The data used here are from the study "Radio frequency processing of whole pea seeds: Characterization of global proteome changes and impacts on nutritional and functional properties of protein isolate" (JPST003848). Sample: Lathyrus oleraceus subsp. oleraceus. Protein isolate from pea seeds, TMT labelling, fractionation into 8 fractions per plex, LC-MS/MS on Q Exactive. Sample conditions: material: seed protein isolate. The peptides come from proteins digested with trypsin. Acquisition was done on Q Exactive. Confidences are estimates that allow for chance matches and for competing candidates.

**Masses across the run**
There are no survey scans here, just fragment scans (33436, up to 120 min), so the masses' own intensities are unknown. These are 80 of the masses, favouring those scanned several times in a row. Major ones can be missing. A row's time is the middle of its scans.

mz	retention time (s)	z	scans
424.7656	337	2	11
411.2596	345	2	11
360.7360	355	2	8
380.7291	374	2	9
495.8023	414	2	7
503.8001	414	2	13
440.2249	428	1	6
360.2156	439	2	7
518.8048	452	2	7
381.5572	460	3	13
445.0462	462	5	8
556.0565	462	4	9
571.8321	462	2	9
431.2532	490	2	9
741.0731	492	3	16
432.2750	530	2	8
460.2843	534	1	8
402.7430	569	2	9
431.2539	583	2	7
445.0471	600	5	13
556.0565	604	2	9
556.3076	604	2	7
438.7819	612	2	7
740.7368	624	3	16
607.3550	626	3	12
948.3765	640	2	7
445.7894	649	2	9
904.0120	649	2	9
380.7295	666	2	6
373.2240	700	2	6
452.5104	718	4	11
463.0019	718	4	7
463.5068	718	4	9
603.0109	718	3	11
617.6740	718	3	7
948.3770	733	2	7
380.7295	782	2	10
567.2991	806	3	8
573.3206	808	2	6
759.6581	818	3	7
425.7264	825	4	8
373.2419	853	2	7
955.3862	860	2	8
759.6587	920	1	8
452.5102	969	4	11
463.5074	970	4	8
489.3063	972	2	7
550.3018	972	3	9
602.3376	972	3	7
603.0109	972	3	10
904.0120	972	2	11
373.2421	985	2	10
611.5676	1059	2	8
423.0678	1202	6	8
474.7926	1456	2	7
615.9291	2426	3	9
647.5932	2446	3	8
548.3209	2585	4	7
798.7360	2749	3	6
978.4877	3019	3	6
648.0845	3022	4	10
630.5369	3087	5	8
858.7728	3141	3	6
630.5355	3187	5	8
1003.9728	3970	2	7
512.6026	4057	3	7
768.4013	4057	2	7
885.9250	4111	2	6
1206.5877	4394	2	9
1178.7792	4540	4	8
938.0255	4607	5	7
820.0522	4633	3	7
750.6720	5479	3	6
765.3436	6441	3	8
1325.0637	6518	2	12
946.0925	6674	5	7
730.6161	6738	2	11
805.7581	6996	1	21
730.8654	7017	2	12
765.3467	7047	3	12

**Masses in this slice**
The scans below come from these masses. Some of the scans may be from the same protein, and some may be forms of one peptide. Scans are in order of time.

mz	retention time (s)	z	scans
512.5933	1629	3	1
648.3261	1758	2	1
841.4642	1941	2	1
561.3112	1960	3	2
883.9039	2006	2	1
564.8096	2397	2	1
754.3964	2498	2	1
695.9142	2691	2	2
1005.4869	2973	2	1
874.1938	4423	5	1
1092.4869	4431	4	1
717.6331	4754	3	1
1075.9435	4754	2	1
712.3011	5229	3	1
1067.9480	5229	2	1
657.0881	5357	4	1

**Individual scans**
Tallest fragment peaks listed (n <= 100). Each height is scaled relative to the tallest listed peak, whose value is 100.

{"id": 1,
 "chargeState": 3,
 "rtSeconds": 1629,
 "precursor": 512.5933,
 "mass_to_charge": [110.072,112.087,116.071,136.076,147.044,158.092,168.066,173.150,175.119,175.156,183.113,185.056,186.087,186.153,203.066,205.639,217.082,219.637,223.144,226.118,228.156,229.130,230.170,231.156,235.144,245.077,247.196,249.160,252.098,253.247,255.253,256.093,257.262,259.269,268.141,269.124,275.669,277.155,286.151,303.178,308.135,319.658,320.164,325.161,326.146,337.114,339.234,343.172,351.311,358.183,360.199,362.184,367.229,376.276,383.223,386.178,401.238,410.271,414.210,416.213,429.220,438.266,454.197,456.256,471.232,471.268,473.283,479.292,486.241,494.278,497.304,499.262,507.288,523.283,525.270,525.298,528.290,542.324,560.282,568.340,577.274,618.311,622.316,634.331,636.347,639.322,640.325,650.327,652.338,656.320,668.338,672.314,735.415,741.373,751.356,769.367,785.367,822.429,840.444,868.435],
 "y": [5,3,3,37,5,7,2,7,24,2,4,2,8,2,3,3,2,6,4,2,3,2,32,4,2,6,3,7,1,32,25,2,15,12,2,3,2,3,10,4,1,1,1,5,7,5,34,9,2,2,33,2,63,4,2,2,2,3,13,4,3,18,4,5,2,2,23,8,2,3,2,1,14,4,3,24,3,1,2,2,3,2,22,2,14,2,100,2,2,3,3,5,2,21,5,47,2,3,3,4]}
Annotated peaks:
y1	175.119
y2	303.178
y3	360.199
y4	473.283
y5	636.347
b1	367.229
b2	438.266
b2++	219.637
b3	525.298
b4	640.325
b5	769.367
y1-NH3	158.092
y2-NH3	286.151
y3-NH3	343.172
y4-NH3	456.256
b3-H2O	507.288
b4-H2O	622.316
b5-H2O	751.356
a1	339.234
a2	410.271
a3	497.304
a5	741.373
internal SD-H2O	185.056
internal GQ	186.087
internal SD	203.066
internal DE-CO	217.082
internal DE	245.077
internal YL-CO	249.160
internal YL	277.155
immonium H	110.072
immonium R-NH3	112.087
immonium Y	136.076
cleaved tag	230.170
First choice: (+229.16)-HASDEQYLGQR via the M+3 peak
Confidence in the match: 70%
Alternative assignments: (+229.16)-HASDEQ(+0.98)YLGQR via the M+2 peak 20%
Deamidation and a 13C precursor both add about 1 Da.
Source protein: Lipoxygenase (KIW84_045816, A0A9D4XP66)

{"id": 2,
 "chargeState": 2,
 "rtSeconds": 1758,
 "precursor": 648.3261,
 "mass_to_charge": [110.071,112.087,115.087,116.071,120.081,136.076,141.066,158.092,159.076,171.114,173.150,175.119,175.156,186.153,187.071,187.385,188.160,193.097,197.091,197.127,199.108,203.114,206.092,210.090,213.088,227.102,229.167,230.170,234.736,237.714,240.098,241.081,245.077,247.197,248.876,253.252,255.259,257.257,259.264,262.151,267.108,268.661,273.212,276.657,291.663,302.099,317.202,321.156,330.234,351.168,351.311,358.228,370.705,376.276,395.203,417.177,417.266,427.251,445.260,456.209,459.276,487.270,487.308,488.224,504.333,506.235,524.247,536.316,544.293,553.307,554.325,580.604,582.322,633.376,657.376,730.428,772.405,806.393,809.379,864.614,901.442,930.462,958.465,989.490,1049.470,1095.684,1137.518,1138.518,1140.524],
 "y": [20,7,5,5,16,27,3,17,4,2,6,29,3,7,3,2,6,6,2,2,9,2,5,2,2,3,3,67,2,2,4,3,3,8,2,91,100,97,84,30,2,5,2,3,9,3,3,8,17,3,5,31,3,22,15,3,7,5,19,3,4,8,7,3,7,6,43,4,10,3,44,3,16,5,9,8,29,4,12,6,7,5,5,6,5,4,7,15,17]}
Annotated peaks:
y1	175.119
y3	395.203
y4	524.247
y7	809.379
b1	358.228
b2	487.270
b3	544.293
b4	657.376
b5	772.405
b6	901.442
b7	958.465
y1-NH3	158.092
y2-NH3	321.156
y4-H2O	506.235
a1	330.234
a2	459.276
internal DEG	302.099
immonium R-NH3	112.087
immonium Y	136.076
cleaved tag	230.170
First choice: (+229.16)-QEGLDEGYR
Confidence in the match: 99%
Alternative assignments: -
Source protein: Histidine triad nucleotide-binding protein 1 (KIW84_012263, A0A9D5GW15)

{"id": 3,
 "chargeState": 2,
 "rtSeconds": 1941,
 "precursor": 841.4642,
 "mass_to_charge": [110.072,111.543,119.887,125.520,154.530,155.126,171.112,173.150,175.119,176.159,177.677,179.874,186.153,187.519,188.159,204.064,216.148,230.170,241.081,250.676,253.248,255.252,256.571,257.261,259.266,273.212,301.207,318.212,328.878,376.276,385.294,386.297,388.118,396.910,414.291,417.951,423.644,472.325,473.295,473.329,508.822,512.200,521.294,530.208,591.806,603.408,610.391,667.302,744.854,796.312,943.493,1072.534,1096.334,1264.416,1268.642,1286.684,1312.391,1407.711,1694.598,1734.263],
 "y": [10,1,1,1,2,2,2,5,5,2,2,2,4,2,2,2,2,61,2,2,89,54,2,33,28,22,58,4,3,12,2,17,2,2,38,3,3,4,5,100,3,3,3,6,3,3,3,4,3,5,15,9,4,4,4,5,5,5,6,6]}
Annotated peaks:
y1	376.276
y2	473.329
y3	610.391
y9	1268.642
b1	301.207
b2	414.291
b7	943.493
b8	1072.534
a1	273.212
a2	386.297
internal PTESD	530.208
immonium H	110.072
cleaved tag	230.170
First choice: (+229.16)-ALPTESDEHPK(+229.16)
Confidence in the match: 98%
Alternative assignments: -
Source protein: 60S ribosomal protein L18a-2 (KIW84_015067, A0A9D5GZV6)

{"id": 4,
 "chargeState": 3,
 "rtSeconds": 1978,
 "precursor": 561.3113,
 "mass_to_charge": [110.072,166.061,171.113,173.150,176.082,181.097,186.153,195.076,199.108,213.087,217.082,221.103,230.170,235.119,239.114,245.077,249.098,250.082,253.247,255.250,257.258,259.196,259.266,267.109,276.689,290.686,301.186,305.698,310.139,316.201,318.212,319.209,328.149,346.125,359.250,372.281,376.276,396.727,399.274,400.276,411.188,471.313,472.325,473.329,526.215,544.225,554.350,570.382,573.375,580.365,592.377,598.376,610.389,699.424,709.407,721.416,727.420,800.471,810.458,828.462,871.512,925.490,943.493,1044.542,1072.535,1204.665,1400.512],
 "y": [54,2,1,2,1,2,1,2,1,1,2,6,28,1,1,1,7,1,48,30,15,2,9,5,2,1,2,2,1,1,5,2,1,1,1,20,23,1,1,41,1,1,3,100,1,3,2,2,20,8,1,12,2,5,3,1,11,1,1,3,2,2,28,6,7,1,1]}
Annotated peaks:
y1	376.276
y2	473.329
y3	610.389
y3++	305.698
b2	400.276
b4	598.376
b5	727.420
b6	828.462
b7	943.493
b8	1072.535
y1-NH3	359.250
y3-H2O	592.377
y4-H2O	721.416
b4-H2O	580.365
b5-H2O	709.407
b6-H2O	810.458
b7-H2O	925.490
a1	259.196
a2	372.281
a4	570.382
a5	699.424
a6	800.471
a8	1044.542
internal PT-CO	171.113
internal PT-H2O	181.097
internal PT	199.108
internal TD	217.082
internal HP	235.119
internal EH-CO	239.114
internal DE	245.077
internal EH-H2O	249.098
internal EH	267.109
internal PTE-H2O	310.139
internal PTE	328.149
internal ETD	346.125
internal PTETD	544.225
immonium H	110.072
cleaved tag	230.170
First choice: (+229.16)-GLPTETDEHPK(+229.16)
Confidence in the match: 99%
Alternative assignments: -
Source protein: a variant or close relative of 60S ribosomal protein L18a-2 (KIW84_015067, A0A9D5GZV6)

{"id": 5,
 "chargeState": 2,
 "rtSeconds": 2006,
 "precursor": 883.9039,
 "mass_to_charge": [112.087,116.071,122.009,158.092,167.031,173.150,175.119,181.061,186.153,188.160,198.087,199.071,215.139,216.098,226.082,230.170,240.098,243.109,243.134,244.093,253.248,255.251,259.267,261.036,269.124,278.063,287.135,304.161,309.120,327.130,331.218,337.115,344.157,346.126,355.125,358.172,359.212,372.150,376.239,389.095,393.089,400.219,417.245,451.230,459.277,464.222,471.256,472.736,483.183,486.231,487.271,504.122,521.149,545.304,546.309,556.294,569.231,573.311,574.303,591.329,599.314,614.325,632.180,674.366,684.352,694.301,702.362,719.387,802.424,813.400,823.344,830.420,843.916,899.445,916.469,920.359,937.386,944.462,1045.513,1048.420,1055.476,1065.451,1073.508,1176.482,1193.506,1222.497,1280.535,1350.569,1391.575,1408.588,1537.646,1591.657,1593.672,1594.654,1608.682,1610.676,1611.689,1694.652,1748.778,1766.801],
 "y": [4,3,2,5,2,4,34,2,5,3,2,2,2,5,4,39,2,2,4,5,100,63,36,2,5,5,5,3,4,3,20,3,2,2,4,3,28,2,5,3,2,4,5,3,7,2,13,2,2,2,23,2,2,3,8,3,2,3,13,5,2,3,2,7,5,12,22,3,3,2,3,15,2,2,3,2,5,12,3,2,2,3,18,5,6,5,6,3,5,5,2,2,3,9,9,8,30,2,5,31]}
Annotated peaks:
y1	175.119
y2	304.161
y3	417.245
y4	545.304
y5	694.301
y6	823.344
y7	937.386
y8	1065.451
y9	1193.506
y10	1280.535
y11	1408.588
b1	359.212
b2	487.271
b3	574.303
b4	702.362
b5	830.420
b6	944.462
b7	1073.508
b8	1222.497
b9	1350.569
y1-NH3	158.092
y2-NH3	287.135
y3-NH3	400.219
y7-NH3	920.359
y8-NH3	1048.420
y9-NH3	1176.482
y11-NH3	1391.575
b3-H2O	556.294
b4-H2O	684.352
b5-NH3	813.400
a1	331.218
a2	459.277
a3	546.309
a4	674.366
a5	802.424
a6	916.469
a7	1045.513
prec	1766.801
internal QSQ	344.157
internal QNE	372.150
internal NEC[+45.9877]	393.089
internal QNEC[+45.9877]	521.149
immonium R-NH3	112.087
cleaved tag	230.170
First choice: [+229.1629]-EQSQQNEC[+45.9877]QLER
Confidence in the match: 40%
Alternative assignments: -

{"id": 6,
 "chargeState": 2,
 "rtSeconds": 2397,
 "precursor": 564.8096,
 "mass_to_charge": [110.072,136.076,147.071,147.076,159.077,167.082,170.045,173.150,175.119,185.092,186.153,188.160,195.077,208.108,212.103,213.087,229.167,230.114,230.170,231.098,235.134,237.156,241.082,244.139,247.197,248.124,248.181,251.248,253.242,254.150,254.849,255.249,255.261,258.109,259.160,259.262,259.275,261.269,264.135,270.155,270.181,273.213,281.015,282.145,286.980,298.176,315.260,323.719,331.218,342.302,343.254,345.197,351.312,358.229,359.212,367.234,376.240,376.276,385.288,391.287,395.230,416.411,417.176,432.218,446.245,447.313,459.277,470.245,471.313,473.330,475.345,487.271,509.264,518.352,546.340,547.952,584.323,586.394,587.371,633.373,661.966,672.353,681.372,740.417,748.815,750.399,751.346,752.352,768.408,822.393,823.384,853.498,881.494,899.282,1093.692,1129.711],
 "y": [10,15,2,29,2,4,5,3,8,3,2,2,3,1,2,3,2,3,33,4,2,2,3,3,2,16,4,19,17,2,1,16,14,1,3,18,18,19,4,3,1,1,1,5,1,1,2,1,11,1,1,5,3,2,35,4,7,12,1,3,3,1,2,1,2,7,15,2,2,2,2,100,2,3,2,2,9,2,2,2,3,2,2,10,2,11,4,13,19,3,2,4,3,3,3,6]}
Annotated peaks:
y1	147.076
y2	248.124
b1	359.212
b2	487.271
b3	584.323
b4	681.372
b5	768.408
b6	881.494
y2-H2O	230.114
y2-NH3	231.098
b2-NH3	470.245
b5-H2O	750.399
a1	331.218
a2	459.277
a5	740.417
a6	853.498
internal PPS-H2O	264.135
internal PPS	282.145
internal PSL	298.176
internal PPSL	395.230
cleaved tag	230.170
First choice: (+229.16)-EQPPSLTQ
Confidence in the match: 99%
Alternative assignments: -
Source protein: NAD(P)H-dependent D-xylose reductase (XR) (KIW84_022454, A0A9D4YCJ8)

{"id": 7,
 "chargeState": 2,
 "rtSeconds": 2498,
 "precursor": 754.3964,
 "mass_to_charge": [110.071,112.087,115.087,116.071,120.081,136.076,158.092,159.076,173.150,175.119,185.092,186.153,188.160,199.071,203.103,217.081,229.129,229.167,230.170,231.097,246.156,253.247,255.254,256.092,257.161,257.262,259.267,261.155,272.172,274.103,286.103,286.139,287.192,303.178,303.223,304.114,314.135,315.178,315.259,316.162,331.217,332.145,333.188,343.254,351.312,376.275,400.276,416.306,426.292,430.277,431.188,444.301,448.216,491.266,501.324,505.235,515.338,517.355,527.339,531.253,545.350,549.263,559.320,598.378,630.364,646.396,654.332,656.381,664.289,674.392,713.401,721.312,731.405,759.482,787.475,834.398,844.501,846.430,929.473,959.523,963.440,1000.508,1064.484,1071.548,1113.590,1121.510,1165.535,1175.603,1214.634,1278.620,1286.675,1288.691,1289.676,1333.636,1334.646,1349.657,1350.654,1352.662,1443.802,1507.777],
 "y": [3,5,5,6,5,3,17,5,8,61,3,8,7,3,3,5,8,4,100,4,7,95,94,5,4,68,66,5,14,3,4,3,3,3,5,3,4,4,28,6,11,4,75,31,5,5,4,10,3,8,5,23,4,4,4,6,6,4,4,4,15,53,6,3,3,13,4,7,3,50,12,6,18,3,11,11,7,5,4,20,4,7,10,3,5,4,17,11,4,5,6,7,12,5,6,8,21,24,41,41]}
Annotated peaks:
y1	175.119
y2	246.156
y3	333.188
y4	448.216
y5	549.263
y6	664.289
y7	721.312
y8	834.398
y9	963.440
y10	1064.484
y11	1165.535
b1	343.254
b2	444.301
b3	545.350
b4	674.392
b5	787.475
b6	844.501
b7	959.523
b9	1175.603
y1-NH3	158.092
y2-NH3	229.129
y3-H2O	315.178
y3-NH3	316.162
y4-NH3	431.188
y5-H2O	531.253
b2-H2O	426.292
b3-H2O	527.339
b4-H2O	656.381
a1	315.259
a2	416.306
a3	517.355
a4	646.396
a5	759.482
prec	1507.777
internal GDT-H2O	256.092
internal GDT	274.103
internal TDS-H2O	286.103
internal IGD	286.139
internal TDS	304.114
internal TTE-H2O	314.135
internal TTE	332.145
immonium R-NH3	112.087
cleaved tag	230.170
First choice: (+229.16)-LTTEIGDTDSAR
Confidence in the match: 99%
Alternative assignments: -
Source protein: Protein SLOW GREEN 1, chloroplastic (KIW84_072198, A0A9D4ZX40)

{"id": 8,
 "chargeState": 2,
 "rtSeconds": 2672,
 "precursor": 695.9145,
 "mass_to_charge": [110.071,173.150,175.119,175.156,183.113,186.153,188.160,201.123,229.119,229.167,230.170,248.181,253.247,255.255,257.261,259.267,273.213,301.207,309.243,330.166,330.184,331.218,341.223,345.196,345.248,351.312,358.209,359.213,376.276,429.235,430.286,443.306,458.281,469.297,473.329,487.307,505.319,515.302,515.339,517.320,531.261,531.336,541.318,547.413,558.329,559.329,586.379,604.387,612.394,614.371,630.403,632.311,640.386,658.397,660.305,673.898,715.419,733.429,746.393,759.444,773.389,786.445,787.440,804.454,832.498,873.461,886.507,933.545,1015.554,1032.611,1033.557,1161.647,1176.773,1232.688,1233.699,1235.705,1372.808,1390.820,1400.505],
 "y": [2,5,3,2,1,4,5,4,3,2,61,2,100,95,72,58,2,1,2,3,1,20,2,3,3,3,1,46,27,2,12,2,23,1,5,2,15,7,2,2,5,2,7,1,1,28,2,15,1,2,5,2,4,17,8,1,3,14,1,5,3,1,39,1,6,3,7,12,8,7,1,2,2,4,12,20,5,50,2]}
Annotated peaks:
y1	376.276
y2	505.319
y3	604.387
y4	733.429
y5	832.498
y6	933.545
y7	1032.611
b1	359.213
b2	458.281
b3	559.329
b4	658.397
b5	787.440
b6	886.507
b7	1015.554
y2-H2O	487.307
y3-H2O	586.379
y4-H2O	715.419
y4-H2O++	358.209
b3-H2O	541.318
b4-H2O	640.386
a1	331.218
a2	430.286
a3	531.336
a4	630.403
a5	759.444
prec	1390.820
internal TVE	330.166
internal VTVE	429.235
cleaved tag	230.170
First choice: (+229.16)-EVTVEVEK(+229.16)
Confidence in the match: 99%
Alternative assignments: -
Source protein: adenylate kinase (KIW84_042018, A0A9D5AS10)

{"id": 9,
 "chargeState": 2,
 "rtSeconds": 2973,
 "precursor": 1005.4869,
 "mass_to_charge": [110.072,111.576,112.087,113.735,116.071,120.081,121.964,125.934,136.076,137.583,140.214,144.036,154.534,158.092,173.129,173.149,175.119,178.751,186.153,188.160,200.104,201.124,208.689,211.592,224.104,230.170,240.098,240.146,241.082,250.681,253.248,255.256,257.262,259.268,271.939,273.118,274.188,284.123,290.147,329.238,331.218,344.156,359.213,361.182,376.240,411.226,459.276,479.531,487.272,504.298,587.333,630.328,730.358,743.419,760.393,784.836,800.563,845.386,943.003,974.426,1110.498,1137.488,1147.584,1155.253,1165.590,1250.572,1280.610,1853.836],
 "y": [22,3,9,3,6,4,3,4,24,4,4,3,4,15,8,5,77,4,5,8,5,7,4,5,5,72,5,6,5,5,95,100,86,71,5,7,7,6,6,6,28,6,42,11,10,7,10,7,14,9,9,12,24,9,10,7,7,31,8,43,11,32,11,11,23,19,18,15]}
Annotated peaks:
y1	175.119
y2	290.147
y3	361.182
y7	760.393
y10	1165.590
y11	1280.610
b1	359.213
b2	487.272
b4	730.358
b5	845.386
b6	974.426
b7	1137.488
b8	1250.572
y1-NH3	158.092
y2-NH3	273.118
y3-NH3	344.156
y10-H2O	1147.584
a1	331.218
a2	459.276
a3	587.333
immonium R-NH3	112.087
immonium Y	136.076
cleaved tag	230.170
First choice: (+229.16)-EQQDDEYLASLQADR
Confidence in the match: 99%
Alternative assignments: -
Source protein: UBX domain-containing protein (KIW84_042067, A0A9D5AS47)

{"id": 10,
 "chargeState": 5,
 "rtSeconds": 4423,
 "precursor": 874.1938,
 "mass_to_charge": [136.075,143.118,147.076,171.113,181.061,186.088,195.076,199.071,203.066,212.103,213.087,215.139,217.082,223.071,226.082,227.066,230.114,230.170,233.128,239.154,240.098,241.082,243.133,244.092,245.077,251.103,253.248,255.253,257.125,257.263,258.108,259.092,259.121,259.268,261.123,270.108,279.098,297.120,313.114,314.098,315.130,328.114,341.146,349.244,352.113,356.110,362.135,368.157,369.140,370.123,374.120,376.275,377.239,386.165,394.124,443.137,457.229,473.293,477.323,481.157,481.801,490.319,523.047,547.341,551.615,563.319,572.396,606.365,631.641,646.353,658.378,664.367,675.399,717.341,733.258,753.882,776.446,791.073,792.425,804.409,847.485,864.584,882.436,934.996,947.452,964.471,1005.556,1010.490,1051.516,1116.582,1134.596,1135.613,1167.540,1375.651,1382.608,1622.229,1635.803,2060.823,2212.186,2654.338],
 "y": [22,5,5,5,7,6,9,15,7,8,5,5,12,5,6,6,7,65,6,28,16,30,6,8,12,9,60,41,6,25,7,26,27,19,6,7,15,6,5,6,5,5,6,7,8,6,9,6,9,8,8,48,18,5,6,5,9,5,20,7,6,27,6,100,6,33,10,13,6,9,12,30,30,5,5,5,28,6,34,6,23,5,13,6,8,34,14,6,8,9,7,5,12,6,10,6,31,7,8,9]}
Annotated peaks:
y1	376.275
y2	490.319
y3	547.341
y4	675.399
y5	776.446
y6	847.485
y8	1005.556
y9	1134.596
b1	377.239
b2	563.319
b3	664.367
b4	792.425
b6	964.471
b10	1382.608
y2-NH3	473.293
y4-NH3	658.378
y9-H2O	1116.582
b3-H2O	646.353
b6-NH3	947.452
a1	349.244
internal SAA-H2O	212.103
internal SAA	230.114
internal NAA	257.125
internal ENA-H2O	297.120
internal ENA	315.130
internal DEE-H2O	356.110
internal DEE	374.120
internal ENAA	386.165
internal DYD	394.124
internal SDYD	481.157
immonium Y	136.075
cleaved tag	230.170
First choice: (+229.16)-FWTQGDSDSEEEEQSDYDEEIENAAVESAATQGNK(+229.16)
Confidence in the match: 90%
Alternative assignments: -
Source protein: Eukaryotic translation initiation factor 3 subunit C (KIW84_015904, A0A9D5BS69)

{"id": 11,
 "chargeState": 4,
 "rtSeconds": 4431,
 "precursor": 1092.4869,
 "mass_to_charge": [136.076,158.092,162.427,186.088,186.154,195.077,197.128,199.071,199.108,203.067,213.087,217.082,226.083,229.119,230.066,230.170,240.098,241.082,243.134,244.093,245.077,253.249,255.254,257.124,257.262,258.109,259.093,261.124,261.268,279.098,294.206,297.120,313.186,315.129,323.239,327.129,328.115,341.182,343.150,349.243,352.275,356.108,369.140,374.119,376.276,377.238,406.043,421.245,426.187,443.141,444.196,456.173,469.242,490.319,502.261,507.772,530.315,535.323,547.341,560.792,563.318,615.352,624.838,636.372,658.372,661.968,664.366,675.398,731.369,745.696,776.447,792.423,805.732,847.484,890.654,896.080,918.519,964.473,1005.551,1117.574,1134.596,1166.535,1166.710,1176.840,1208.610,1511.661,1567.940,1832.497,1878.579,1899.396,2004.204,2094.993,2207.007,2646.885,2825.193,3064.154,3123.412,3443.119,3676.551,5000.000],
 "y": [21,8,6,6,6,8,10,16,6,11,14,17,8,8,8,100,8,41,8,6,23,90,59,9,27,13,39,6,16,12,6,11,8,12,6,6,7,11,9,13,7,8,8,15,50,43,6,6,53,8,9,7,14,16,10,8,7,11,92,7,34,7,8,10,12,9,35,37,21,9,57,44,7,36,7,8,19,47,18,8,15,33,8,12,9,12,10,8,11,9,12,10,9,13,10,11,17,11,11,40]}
Same neutral mass as scan 10, at another charge and at about the same time. Shared peaks include scan 10's y1, y2, y3, y4, y5, y6, y8 and y9.
Annotated peaks:
y1	376.276
y2	490.319
y3	547.341
y4	675.398
y5	776.447
y6	847.484
y7	918.519
y8	1005.551
y9	1134.596
b1	377.238
b2	563.318
b3	664.366
b4	792.423
b6	964.473
b8	1166.535
b11	1511.661
y3-NH3	530.315
y4-NH3	658.372
y9-NH3	1117.574
a1	349.243
a2	535.323
a3	636.372
internal NAA	257.124
internal ENA-H2O	297.120
internal ENA	315.129
internal DEE-H2O	356.108
internal DEE	374.119
immonium Y	136.076
cleaved tag	230.170
First choice: (+229.16)-FWTQGDSDSEEEEQSDYDEEIENAAVESAATQGNK(+229.16)
Confidence in the match: 90%
Alternative assignments: -
Source protein: Eukaryotic translation initiation factor 3 subunit C (KIW84_015904, A0A9D5BS69)

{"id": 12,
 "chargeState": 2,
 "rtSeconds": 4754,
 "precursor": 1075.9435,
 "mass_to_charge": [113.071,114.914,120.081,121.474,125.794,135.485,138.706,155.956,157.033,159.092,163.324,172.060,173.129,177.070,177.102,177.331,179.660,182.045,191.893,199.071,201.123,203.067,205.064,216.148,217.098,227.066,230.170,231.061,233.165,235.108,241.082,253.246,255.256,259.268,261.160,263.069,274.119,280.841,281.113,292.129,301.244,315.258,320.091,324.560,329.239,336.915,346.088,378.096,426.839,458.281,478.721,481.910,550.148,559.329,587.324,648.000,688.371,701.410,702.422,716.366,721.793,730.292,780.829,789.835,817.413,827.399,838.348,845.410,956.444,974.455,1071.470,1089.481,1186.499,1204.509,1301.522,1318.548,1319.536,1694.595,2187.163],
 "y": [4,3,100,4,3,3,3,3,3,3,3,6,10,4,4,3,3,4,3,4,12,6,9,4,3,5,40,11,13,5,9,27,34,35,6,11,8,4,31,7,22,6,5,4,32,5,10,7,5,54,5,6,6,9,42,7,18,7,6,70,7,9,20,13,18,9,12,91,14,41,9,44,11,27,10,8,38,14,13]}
Annotated peaks:
y2	281.113
b1	329.239
b2	458.281
b3	587.324
b4	716.366
b5	845.410
b6	974.455
b7	1089.481
b8	1204.509
b9	1319.536
b5-H2O	827.399
b6-H2O	956.444
b7-H2O	1071.470
b8-H2O	1186.499
b9-H2O	1301.522
a1	301.244
a3	559.329
a4	688.371
a5	817.413
internal SL-CO	173.129
internal M(+15.99)G-CO	177.070
internal SL	201.123
internal DD-CO	203.067
internal M(+15.99)G	205.064
internal FS-H2O	217.098
internal DD	231.061
internal LF-CO	233.165
internal FS	235.108
internal LF	261.160
internal DM(+15.99)	263.069
internal GFS-H2O	274.119
internal GFS	292.129
internal DM(+15.99)G	320.091
internal DDD	346.088
internal DDM(+15.99)	378.096
immonium F	120.081
cleaved tag	230.170
First choice: (+229.16)-VEEEEEDDDM(+15.99)GFSLFD
Confidence in the match: 99%
Alternative assignments: -
Source protein: 60S acidic ribosomal protein P3 (KIW84_071542, A0A9D4ZW65)

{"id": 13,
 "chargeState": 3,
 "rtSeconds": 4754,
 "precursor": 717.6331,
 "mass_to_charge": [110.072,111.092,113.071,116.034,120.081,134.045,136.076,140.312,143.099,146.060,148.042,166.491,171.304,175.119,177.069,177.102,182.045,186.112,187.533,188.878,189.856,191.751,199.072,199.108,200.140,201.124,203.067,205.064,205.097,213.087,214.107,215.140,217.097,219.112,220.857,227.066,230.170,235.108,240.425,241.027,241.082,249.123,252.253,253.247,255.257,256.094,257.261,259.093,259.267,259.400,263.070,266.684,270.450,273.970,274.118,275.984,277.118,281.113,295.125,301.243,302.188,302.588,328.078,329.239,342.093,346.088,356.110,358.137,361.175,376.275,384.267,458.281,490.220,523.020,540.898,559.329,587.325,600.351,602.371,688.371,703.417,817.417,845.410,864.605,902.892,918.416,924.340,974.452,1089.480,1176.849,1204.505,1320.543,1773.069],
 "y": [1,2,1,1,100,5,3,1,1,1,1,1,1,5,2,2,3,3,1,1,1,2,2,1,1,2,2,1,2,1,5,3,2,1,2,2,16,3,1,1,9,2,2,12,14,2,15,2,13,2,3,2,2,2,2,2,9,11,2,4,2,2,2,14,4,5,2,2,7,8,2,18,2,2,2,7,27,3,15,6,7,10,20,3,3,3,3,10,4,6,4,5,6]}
Same neutral mass as scan 12, at another charge and at about the same time. Shared peaks include scan 12's b1, b2, b3, b5, b6, b7, b8 and y2.
Annotated peaks:
y1	134.045
y2	281.113
b1	329.239
b2	458.281
b3	587.325
b5	845.410
b6	974.452
b7	1089.480
b8	1204.505
y1-H2O	116.034
a1	301.243
a3	559.329
a5	817.417
internal M(+15.99)G-CO	177.069
internal GF-CO	177.102
internal SL	201.124
internal M(+15.99)G	205.064
internal GF	205.097
internal FS-H2O	217.097
internal FS	235.108
internal EE-H2O	241.082
internal EE	259.093
internal DM(+15.99)	263.070
internal DDD	346.088
immonium F	120.081
cleaved tag	230.170
First choice: (+229.16)-VEEEEEDDDM(+15.99)GFSLFD
Confidence in the match: 99%
Alternative assignments: -
Source protein: 60S acidic ribosomal protein P3 (KIW84_071542, A0A9D4ZW65)

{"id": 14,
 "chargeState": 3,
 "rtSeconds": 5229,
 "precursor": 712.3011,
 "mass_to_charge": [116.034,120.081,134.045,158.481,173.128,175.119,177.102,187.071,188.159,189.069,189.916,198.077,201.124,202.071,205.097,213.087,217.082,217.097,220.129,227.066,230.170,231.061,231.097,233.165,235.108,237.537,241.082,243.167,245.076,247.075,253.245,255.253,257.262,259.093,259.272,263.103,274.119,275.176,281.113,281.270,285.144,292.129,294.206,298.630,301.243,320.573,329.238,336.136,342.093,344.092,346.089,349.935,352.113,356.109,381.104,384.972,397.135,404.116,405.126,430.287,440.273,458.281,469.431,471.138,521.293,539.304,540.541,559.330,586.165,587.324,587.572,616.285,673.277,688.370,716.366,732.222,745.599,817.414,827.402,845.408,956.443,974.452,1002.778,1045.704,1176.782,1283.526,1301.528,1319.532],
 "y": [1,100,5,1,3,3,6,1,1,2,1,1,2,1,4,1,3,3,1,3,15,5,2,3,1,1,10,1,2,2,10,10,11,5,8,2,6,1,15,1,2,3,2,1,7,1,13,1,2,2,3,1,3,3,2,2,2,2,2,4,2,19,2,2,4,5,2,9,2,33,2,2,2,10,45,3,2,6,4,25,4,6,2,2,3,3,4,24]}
Compared with scan 12, the neutral mass is about 15.99 Da lighter. Recurring here: that scan's b1, b2, b3, b4, b5, b6, b9 and y2.
Annotated peaks:
y1	134.045
y2	281.113
b1	329.238
b2	458.281
b3	587.324
b4	716.366
b5	845.408
b6	974.452
b9	1319.532
y1-H2O	116.034
y2-H2O	263.103
b2-H2O	440.273
b5-H2O	827.402
b6-H2O	956.443
b9-H2O	1301.528
a1	301.243
a2	430.287
a3	559.330
a4	688.370
a5	817.414
internal SL-CO	173.128
internal GF-CO	177.102
internal MG	189.069
internal SL	201.124
internal GF	205.097
internal ED-CO	217.082
internal FS-H2O	217.097
internal ED-H2O	227.066
internal DD	231.061
internal EE-CO	231.097
internal FS	235.108
internal EE-H2O	241.082
internal ED	245.076
internal DM	247.075
internal EE	259.093
internal GFS-H2O	274.119
internal GFS	292.129
internal MGF	336.136
internal DDD	346.089
immonium F	120.081
cleaved tag	230.170
First choice: (+229.16)-VEEEEEDDDMGFSLFD
Confidence in the match: 99%
Alternative assignments: -
Source protein: 60S acidic ribosomal protein P3 (KIW84_071542, A0A9D4ZW65)

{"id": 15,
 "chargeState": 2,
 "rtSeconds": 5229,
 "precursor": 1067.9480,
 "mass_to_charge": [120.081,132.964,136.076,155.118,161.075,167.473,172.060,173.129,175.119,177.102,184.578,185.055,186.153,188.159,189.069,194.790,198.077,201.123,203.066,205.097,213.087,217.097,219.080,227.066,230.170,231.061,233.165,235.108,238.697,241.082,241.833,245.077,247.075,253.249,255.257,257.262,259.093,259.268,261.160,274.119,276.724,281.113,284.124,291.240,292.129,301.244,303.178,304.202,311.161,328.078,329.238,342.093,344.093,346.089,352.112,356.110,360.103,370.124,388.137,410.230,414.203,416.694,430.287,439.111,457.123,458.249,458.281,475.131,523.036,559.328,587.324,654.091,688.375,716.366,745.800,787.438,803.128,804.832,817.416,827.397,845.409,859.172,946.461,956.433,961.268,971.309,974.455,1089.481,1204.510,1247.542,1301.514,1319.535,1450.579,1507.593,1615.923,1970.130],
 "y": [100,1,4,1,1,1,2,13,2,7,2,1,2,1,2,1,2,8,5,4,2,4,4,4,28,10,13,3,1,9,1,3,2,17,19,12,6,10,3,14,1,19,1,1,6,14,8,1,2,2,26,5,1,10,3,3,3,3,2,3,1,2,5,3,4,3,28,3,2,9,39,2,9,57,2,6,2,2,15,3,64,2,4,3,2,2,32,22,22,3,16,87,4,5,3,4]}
Same neutral mass as scan 14, at another charge and at about the same time. Recurring here: scan 14's b1, b2, b3, b4, b5, b6, b9 and y2.
Annotated peaks:
y2	281.113
b1	329.238
b2	458.281
b3	587.324
b4	716.366
b5	845.409
b6	974.455
b7	1089.481
b8	1204.510
b9	1319.535
b10	1450.579
b11	1507.593
b5-H2O	827.397
b6-H2O	956.433
b9-H2O	1301.514
a1	301.244
a2	430.287
a3	559.328
a4	688.375
a5	817.416
a6	946.461
internal MG-CO	161.075
internal SL-CO	173.129
internal GF-CO	177.102
internal MG	189.069
internal SL	201.123
internal DD-CO	203.066
internal GF	205.097
internal FS-H2O	217.097
internal DM-CO	219.080
internal ED-H2O	227.066
internal DD	231.061
internal LF-CO	233.165
internal FS	235.108
internal EE-H2O	241.082
internal ED	245.077
internal DM	247.075
internal EE	259.093
internal LF	261.160
internal GFS-H2O	274.119
internal GFS	292.129
internal EDD-H2O	342.093
internal DDD	346.089
internal EDD	360.103
internal EEE-H2O	370.124
internal EEE	388.137
internal EDDD	475.131
immonium F	120.081
cleaved tag	230.170
First choice: (+229.16)-VEEEEEDDDMGFSLFD
Confidence in the match: 99%
Alternative assignments: -
Source protein: 60S acidic ribosomal protein P3 (KIW84_071542, A0A9D4ZW65)

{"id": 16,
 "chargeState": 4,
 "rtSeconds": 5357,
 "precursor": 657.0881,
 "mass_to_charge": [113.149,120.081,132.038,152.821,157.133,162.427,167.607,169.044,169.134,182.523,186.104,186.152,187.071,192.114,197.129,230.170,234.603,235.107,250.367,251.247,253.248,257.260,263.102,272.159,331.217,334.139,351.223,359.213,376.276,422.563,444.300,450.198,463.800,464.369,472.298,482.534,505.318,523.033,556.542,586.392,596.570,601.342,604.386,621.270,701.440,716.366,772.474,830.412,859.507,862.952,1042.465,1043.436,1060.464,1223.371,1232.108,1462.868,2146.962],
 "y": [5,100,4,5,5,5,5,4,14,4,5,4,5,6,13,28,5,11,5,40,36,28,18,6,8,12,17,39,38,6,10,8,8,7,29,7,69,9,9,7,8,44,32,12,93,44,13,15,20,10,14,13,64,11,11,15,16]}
Annotated peaks:
y1	376.276
y2	505.318
y3	604.386
y4	701.440
y4++	351.223
y5	772.474
y6	859.507
b1	359.213
b2	472.298
b3	601.342
b4	716.366
b5	830.412
b7	1060.464
b7-NH3	1043.436
a1	331.217
a2	444.300
internal PV-CO	169.134
internal DA	187.071
internal PV	197.129
internal DF-CO	235.107
internal DF	263.102
internal ISA	272.159
internal FDA	334.139
immonium F	120.081
cleaved tag	230.170
First choice: (+229.16)-ELEDNDDFFDALISAPVEK(+229.16)
Confidence in the match: 99%
Alternative assignments: -
Source protein: Chalcone-flavonone isomerase family protein (KIW84_052157, A0A9D5AEJ6)

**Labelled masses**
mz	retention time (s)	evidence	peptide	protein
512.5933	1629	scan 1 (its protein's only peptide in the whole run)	(+229.16)-HASDEQYLGQR via the M+3 peak (uncertain)	Lipoxygenase (A0A9D4XP66) (rests on one peptide)
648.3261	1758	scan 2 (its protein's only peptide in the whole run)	(+229.16)-QEGLDEGYR	Histidine triad nucleotide-binding protein 1 (A0A9D5GW15) (rests on one peptide)
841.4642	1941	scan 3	(+229.16)-ALPTESDEHPK(+229.16)	60S ribosomal protein L18a-2 (A0A9D5GZV6)
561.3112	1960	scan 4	(+229.16)-GLPTETDEHPK(+229.16)	a variant or close relative of 60S ribosomal protein L18a-2 (A0A9D5GZV6)
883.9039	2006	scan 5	[+229.1629]-EQSQQNEC[+45.9877]QLER (only a guess)	-
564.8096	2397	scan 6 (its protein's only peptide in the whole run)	(+229.16)-EQPPSLTQ	NAD(P)H-dependent D-xylose reductase (XR) (A0A9D4YCJ8) (rests on one peptide)
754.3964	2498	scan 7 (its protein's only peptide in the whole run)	(+229.16)-LTTEIGDTDSAR	Protein SLOW GREEN 1, chloroplastic (A0A9D4ZX40) (rests on one peptide)
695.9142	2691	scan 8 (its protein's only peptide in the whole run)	(+229.16)-EVTVEVEK(+229.16)	adenylate kinase (A0A9D5AS10) (rests on one peptide)
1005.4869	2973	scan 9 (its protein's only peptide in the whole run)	(+229.16)-EQQDDEYLASLQADR	UBX domain-containing protein (A0A9D5AS47) (rests on one peptide)
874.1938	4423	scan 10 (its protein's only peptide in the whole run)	(+229.16)-FWTQGDSDSEEEEQSDYDEEIENAAVESAATQGNK(+229.16)	Eukaryotic translation initiation factor 3 subunit C (A0A9D5BS69) (rests on one peptide)
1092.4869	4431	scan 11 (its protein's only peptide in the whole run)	(+229.16)-FWTQGDSDSEEEEQSDYDEEIENAAVESAATQGNK(+229.16)	Eukaryotic translation initiation factor 3 subunit C (A0A9D5BS69) (rests on one peptide)
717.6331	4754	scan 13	(+229.16)-VEEEEEDDDM(+15.99)GFSLFD	60S acidic ribosomal protein P3 (A0A9D4ZW65)
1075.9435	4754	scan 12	(+229.16)-VEEEEEDDDM(+15.99)GFSLFD	60S acidic ribosomal protein P3 (A0A9D4ZW65)
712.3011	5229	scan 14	(+229.16)-VEEEEEDDDMGFSLFD	60S acidic ribosomal protein P3 (A0A9D4ZW65)
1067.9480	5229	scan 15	(+229.16)-VEEEEEDDDMGFSLFD	60S acidic ribosomal protein P3 (A0A9D4ZW65)
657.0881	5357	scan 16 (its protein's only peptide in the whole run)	(+229.16)-ELEDNDDFFDALISAPVEK(+229.16)	Chalcone-flavonone isomerase family protein (A0A9D5AEJ6) (rests on one peptide)

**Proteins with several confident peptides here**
- Scans 3 and 4: 2 peptides of 60S ribosomal protein L18a-2 (KIW84_015067, A0A9D5GZV6) or of its close relatives.